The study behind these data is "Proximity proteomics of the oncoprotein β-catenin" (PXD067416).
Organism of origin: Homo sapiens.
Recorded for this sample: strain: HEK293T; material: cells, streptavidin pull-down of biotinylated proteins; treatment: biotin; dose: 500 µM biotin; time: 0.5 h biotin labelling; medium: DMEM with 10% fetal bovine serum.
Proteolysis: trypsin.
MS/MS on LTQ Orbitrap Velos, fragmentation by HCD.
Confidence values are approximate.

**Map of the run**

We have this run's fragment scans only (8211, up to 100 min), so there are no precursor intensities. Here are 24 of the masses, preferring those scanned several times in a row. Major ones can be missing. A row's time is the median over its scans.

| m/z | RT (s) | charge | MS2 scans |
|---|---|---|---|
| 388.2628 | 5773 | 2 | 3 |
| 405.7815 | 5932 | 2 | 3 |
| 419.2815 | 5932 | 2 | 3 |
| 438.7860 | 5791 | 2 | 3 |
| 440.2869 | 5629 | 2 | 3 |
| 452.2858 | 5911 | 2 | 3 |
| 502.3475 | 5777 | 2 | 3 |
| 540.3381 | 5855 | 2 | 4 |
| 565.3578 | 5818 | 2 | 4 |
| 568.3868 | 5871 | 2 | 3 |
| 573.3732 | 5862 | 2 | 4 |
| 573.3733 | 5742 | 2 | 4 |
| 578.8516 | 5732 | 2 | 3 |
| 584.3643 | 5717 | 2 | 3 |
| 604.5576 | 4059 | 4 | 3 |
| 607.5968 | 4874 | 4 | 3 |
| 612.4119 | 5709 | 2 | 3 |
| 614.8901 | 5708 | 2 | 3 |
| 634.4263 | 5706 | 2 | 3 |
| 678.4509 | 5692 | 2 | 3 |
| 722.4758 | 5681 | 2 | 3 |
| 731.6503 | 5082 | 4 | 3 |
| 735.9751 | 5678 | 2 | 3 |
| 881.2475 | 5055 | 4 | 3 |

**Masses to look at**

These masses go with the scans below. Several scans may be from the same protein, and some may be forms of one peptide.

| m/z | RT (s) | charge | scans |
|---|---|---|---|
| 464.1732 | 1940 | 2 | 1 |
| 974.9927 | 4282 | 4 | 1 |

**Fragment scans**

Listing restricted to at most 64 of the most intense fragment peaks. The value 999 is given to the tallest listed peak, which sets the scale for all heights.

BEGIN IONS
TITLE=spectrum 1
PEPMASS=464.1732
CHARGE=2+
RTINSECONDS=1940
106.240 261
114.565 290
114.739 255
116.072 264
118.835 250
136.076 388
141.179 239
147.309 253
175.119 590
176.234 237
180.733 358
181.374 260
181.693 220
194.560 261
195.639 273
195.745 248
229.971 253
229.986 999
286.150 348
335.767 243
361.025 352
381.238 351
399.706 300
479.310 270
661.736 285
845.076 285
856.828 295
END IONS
Top candidate: unknown

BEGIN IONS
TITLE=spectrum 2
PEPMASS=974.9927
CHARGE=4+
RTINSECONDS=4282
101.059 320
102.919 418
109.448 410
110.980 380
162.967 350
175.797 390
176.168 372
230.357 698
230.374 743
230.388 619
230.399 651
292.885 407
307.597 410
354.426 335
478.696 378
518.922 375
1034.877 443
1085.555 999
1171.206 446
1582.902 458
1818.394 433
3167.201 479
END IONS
Top candidate: none found

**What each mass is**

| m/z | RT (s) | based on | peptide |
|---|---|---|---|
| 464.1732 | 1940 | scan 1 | no label |
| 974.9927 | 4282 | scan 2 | no label |